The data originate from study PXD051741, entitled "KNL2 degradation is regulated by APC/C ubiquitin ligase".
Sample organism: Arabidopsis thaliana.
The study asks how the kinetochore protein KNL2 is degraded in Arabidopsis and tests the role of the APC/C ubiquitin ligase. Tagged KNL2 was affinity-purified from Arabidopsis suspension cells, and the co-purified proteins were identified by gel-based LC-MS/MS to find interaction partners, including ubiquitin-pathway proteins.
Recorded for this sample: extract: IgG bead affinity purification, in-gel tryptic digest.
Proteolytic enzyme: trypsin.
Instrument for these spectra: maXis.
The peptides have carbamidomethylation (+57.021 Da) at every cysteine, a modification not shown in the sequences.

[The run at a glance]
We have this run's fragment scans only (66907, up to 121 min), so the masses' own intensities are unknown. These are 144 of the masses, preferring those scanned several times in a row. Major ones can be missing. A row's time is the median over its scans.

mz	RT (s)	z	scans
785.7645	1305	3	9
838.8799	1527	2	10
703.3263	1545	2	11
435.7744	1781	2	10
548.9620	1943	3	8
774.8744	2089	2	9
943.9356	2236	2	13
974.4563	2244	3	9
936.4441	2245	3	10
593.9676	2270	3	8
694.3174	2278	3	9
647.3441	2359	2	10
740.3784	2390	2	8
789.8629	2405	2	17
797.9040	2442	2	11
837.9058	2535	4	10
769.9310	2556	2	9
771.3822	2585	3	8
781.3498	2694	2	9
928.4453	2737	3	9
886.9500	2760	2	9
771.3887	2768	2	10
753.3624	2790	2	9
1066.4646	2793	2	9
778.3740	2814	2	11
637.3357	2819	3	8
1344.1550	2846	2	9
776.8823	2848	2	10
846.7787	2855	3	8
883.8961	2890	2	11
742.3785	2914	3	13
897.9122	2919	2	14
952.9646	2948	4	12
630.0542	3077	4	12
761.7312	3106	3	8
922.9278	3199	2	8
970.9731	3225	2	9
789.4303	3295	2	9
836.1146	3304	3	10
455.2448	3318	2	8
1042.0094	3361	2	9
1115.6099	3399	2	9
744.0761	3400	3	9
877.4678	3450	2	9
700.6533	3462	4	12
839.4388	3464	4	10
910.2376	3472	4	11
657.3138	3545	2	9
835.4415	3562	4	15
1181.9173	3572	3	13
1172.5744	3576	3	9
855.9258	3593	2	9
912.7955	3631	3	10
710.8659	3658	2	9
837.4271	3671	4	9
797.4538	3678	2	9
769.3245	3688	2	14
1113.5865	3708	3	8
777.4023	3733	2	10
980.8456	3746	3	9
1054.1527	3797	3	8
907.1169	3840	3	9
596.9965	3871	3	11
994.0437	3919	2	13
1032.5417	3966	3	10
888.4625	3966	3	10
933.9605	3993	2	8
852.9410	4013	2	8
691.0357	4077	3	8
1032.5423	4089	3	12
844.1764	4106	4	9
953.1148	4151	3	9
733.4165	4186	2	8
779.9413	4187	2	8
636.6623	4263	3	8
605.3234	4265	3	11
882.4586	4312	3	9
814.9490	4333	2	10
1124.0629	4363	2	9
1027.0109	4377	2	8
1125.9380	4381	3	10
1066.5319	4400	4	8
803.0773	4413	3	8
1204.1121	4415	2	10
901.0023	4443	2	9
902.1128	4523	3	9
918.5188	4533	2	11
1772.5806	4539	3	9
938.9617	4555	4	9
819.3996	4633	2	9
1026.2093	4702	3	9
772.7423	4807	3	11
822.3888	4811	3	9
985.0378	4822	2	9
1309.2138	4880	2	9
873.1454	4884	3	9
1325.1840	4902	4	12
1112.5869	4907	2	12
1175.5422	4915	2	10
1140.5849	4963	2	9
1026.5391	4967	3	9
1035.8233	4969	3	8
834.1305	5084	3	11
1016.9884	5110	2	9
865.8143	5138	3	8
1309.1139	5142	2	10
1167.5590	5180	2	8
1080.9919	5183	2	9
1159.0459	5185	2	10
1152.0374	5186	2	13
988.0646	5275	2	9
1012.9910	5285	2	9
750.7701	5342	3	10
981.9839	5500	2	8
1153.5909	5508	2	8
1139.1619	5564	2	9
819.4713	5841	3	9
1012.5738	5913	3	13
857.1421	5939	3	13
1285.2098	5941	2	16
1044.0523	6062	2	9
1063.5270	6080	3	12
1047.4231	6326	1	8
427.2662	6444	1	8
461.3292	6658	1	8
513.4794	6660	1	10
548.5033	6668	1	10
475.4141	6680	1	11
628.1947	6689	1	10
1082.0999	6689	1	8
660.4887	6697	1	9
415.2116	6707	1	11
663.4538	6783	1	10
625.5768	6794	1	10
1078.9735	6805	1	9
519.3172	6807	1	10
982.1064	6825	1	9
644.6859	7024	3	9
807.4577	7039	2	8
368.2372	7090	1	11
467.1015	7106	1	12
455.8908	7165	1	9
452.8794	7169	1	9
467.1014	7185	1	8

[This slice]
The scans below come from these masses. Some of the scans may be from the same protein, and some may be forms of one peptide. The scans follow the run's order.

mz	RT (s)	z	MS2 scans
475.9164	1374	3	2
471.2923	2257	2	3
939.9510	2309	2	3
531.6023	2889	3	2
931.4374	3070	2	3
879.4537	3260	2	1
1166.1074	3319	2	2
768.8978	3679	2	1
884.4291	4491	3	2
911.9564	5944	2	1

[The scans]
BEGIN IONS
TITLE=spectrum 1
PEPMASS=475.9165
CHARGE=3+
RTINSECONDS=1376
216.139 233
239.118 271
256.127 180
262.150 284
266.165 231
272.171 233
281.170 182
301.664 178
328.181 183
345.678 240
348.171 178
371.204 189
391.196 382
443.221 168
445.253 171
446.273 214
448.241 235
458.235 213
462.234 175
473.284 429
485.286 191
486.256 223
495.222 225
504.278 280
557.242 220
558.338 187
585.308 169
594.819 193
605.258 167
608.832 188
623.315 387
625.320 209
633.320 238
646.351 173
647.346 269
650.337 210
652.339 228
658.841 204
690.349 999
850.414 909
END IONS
Fragment matches:
262.150 y2 +SR
391.196 y3 +E
504.278 y4 +L
633.320 y5 +E
690.349 y6 +G
345.678 y6 2+
266.165 b2 +KH
623.315 b5 +EVE
495.222 int(HEVE)
Top hit: KHEVEIGELESR 99%
Protein: Structural maintenance of chromosomes protein 3 (SMC3, Q56YN8)

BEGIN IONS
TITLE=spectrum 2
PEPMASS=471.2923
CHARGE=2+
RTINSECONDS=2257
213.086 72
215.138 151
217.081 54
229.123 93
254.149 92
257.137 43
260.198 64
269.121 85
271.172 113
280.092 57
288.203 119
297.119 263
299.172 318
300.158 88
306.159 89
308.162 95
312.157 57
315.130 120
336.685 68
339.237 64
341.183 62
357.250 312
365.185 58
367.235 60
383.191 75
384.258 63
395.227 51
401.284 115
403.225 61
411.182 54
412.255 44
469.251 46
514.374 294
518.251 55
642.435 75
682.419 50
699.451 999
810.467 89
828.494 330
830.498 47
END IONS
Fragment matches:
288.203 y2 +LR
401.284 y3 +L
514.374 y4 +L
642.435 y5 +Q
699.451 y6 +G
828.494 y7 +E
300.158 b3 +LEG
271.172 y2-NH3
384.258 y3-NH3
682.419 y6-NH3
411.182 b4-NH3
215.138 a2
297.119 int(EGQ-H2O)
299.172 int(GQL)
315.130 int(EGQ)
412.255 int(GQLL)
Top hit: LEGQLLLR 99%
Protein: Translation initiation factor eIF2B subunit delta (At5g38640, A0A654G655)

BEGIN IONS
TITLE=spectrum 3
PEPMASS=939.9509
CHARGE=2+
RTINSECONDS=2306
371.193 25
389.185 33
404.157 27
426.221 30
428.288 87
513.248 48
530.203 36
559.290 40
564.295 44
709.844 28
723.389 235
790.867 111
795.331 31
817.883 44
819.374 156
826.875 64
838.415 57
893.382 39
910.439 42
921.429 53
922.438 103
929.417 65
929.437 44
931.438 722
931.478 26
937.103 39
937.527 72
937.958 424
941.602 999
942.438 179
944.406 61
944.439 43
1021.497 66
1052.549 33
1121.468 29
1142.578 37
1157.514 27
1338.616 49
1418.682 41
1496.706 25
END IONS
Fragment matches:
426.221 y3 +HNR
513.248 y4 +S
723.389 y6 +PL
838.415 y7 +D
1052.549 y9 +TL
790.867 y15 2+
819.374 y16 2+ +G
931.438 precursor-NH3 2+
Top hit: QLGPGSGDDTLDPLSHNR 90%
Protein: hypothetical protein (AT9943_LOCUS15640, A0A7G2F313)

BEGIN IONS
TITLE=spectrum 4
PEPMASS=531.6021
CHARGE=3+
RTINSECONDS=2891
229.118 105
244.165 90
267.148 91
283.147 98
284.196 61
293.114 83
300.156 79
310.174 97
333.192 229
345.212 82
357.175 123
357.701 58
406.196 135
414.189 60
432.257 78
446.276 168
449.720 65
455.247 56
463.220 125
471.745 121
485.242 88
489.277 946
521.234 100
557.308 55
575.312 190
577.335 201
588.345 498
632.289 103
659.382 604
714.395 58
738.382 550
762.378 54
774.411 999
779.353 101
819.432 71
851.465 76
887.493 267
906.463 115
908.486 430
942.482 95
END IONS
Fragment matches:
310.174 y2 +YK
577.335 y5 +PAV
714.395 y6 +H
357.701 y6 2+
942.482 y8 +PM
471.745 y8 2+
267.148 a2
Top hit: FFQLDPMHPAVYK 90%
Protein: Translation initiation factor eIF2B subunit delta (At5g38640, A0A654G655)

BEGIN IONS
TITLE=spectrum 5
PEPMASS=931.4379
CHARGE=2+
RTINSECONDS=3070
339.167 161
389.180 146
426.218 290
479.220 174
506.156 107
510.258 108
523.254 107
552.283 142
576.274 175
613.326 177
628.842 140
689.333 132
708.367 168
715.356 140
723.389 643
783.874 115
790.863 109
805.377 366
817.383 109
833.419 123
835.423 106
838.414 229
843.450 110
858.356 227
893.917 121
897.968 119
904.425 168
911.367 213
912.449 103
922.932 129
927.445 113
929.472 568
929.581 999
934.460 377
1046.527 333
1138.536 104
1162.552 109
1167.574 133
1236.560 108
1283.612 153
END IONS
Relative to scan 3, the neutral mass is about 17.03 Da lighter. Shared peaks include scan 3's y3, y6, y7 and y15 2+.
Fragment matches:
426.218 y3 +HNR
723.389 y6 +PLS
838.414 y7 +D
1167.574 y10 +DTL
790.863 y15 2+
523.254 b6
911.367 b10
1236.560 b13 +LDP
934.460 y8-NH3
922.932 precursor-NH3 2+
Top hit: (-17.03)-QLGPGSGDDTLDPLSHNR 90%
Protein: hypothetical protein (AT9943_LOCUS15640, A0A7G2F313)

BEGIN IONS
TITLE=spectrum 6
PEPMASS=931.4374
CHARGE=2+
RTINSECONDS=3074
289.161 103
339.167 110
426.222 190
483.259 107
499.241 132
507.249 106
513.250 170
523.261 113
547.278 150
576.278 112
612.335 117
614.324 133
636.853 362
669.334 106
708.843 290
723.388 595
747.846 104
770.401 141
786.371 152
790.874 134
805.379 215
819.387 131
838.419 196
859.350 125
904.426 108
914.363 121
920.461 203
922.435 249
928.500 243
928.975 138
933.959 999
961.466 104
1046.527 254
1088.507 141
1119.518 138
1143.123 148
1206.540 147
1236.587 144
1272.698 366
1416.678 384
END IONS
The same precursor as scan 5 and at about the same time. The peaks in common include scan 5's b6, y3, y6, y7 and y15 2+.
Fragment matches:
289.161 y2 +NR
426.222 y3 +H
513.250 y4 +S
723.388 y6 +PL
838.419 y7 +D
790.874 y15 2+
819.387 y16 2+ +G
523.261 b6
922.435 precursor-H2O 2+
Top hit: (-17.03)-QLGPGSGDDTLDPLSHNR 90%
Protein: hypothetical protein (AT9943_LOCUS15640, A0A7G2F313)

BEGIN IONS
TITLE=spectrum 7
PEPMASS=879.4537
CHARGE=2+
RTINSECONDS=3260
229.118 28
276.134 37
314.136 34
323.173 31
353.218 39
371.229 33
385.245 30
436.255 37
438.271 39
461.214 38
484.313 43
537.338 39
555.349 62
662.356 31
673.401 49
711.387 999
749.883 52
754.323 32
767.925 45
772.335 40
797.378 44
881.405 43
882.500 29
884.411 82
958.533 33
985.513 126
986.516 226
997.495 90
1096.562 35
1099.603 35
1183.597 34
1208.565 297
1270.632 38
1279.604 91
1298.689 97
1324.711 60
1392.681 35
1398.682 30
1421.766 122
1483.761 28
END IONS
Fragment matches:
797.378 y7
884.411 y8 +S
997.495 y9 +L
1096.562 y10 +V
1183.597 y11 +S
1270.632 y12 +S
1398.682 y14 +GA
662.356 b7
Top hit: VFLGASSVLSN(+0.98)GTVYSR 80%; anything else 20%
Protein: Translation initiation factor eIF2B subunit delta (At5g38640, A0A654G655), if the peptide is right

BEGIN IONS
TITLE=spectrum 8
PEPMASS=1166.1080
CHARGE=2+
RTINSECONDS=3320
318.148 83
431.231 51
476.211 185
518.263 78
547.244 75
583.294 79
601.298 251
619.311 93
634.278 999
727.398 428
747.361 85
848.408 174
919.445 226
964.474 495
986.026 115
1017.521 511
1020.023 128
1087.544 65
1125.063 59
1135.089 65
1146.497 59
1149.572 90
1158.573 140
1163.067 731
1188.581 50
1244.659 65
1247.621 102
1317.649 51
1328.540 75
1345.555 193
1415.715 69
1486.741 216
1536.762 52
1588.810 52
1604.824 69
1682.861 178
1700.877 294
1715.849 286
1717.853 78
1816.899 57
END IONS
Fragment matches:
727.398 y7
1244.659 y12
986.026 y20 2+
1087.544 b12
1604.824 b17
Top hit: SSSVPASGLTTVSVVTMPPGLSEK 60%; anything else 40%
Protein: Translation initiation factor eIF2B subunit delta (At5g38640, A0A654G655), if the peptide is right

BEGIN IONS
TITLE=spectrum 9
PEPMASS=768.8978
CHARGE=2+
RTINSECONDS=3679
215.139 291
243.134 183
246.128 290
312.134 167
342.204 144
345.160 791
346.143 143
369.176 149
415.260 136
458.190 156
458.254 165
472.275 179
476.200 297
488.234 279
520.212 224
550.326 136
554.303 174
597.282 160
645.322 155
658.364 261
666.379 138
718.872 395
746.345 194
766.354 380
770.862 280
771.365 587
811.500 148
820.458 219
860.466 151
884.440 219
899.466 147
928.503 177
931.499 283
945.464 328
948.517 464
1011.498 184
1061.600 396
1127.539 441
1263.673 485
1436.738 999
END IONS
Fragment matches:
820.458 y7
948.517 y8 +Q
1061.600 y9 +L
1263.673 y11 +AM
345.160 b3 +CIA
476.200 b4 +M
931.499 y8-NH3
458.190 b4-H2O
246.128 a2
Top hit: CIAMLQAFQEVVK 90%
Protein: Translation initiation factor eIF2B subunit delta (At5g38640, A0A654G655)

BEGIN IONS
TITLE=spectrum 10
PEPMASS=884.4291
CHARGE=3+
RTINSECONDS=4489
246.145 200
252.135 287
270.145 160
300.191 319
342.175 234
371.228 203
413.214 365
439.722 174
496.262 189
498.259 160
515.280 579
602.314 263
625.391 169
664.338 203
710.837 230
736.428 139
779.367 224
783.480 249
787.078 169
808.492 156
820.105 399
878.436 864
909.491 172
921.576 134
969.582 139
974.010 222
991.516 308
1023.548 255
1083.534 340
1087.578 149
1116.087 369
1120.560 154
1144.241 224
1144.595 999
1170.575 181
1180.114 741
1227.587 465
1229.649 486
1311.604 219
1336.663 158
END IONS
Fragment matches:
1083.534 y9
1170.575 y10 +S
1227.587 y11 +G
342.175 b3 +NQV
413.214 b4 +A
736.428 b7 +PII
1311.604 b12
Top hit: NQVAPIIDDTEDLGSGFDDIEIFK 90%
Protein: hypothetical protein (AT9943_LOCUS15640, A0A7G2F313)

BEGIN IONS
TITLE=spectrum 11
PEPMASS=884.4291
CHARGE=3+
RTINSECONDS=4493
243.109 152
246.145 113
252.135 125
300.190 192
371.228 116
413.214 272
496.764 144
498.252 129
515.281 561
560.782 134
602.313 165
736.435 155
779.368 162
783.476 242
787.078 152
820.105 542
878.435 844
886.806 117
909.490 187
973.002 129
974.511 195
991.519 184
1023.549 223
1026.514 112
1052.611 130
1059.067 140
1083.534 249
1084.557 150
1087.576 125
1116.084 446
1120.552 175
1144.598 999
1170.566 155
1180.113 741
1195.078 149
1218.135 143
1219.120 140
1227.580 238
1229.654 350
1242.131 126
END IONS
Same precursor as scan 10 and at about the same time. Shared peaks include that scan's b4, b7, y9, y10 and y11.
Fragment matches:
1026.514 y8
1083.534 y9 +G
1170.566 y10 +S
1227.580 y11 +G
243.109 b2 +NQ
413.214 b4 +VA
736.435 b7 +PII
Top hit: NQVAPIIDDTEDLGSGFDDIEIFK 90%
Protein: hypothetical protein (AT9943_LOCUS15640, A0A7G2F313)

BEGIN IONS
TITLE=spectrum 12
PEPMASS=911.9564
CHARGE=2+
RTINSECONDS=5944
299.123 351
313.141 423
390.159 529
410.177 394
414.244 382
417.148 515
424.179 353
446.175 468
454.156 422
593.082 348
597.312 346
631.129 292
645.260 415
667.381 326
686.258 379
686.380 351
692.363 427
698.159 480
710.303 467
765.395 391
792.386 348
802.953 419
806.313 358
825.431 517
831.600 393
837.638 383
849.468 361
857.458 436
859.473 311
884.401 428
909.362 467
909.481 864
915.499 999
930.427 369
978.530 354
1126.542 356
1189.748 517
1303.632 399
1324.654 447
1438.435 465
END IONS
Fragment matches: none made
Top hit: unknown

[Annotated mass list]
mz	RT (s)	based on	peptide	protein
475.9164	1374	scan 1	KHEVEIGELESR	SMC3
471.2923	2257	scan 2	LEGQLLLR	Translation initiation factor eIF2B subunit delta (A0A654G655)
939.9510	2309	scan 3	QLGPGSGDDTLDPLSHNR	hypothetical protein (A0A7G2F313)
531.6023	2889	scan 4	FFQLDPMHPAVYK	Translation initiation factor eIF2B subunit delta (A0A654G655)
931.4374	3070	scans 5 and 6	(-17.03)-QLGPGSGDDTLDPLSHNR	hypothetical protein (A0A7G2F313)
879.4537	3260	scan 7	VFLGASSVLSN(+0.98)GTVYSR (uncertain)	Translation initiation factor eIF2B subunit delta (A0A654G655), if the peptide is right
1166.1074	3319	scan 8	SSSVPASGLTTVSVVTMPPGLSEK (uncertain)	Translation initiation factor eIF2B subunit delta (A0A654G655), if the peptide is right
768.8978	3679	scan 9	CIAMLQAFQEVVK	Translation initiation factor eIF2B subunit delta (A0A654G655)
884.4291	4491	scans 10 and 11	NQVAPIIDDTEDLGSGFDDIEIFK	hypothetical protein (A0A7G2F313)
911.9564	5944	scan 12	not assigned	-

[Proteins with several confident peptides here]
- Scans 2, 4 and 9: 3 peptides of Translation initiation factor eIF2B subunit delta (At5g38640, A0A654G655). These scans cover residues 311-323, 340-352 and 481-488 of its 642 residues. Scans 7 and 8 may belong here too.
- Scans 3, 5, 6, 10 and 11: 2 peptides of hypothetical protein (AT9943_LOCUS15640, A0A7G2F313). These scans cover residues 676-693 and 725-748 of its 1003 residues.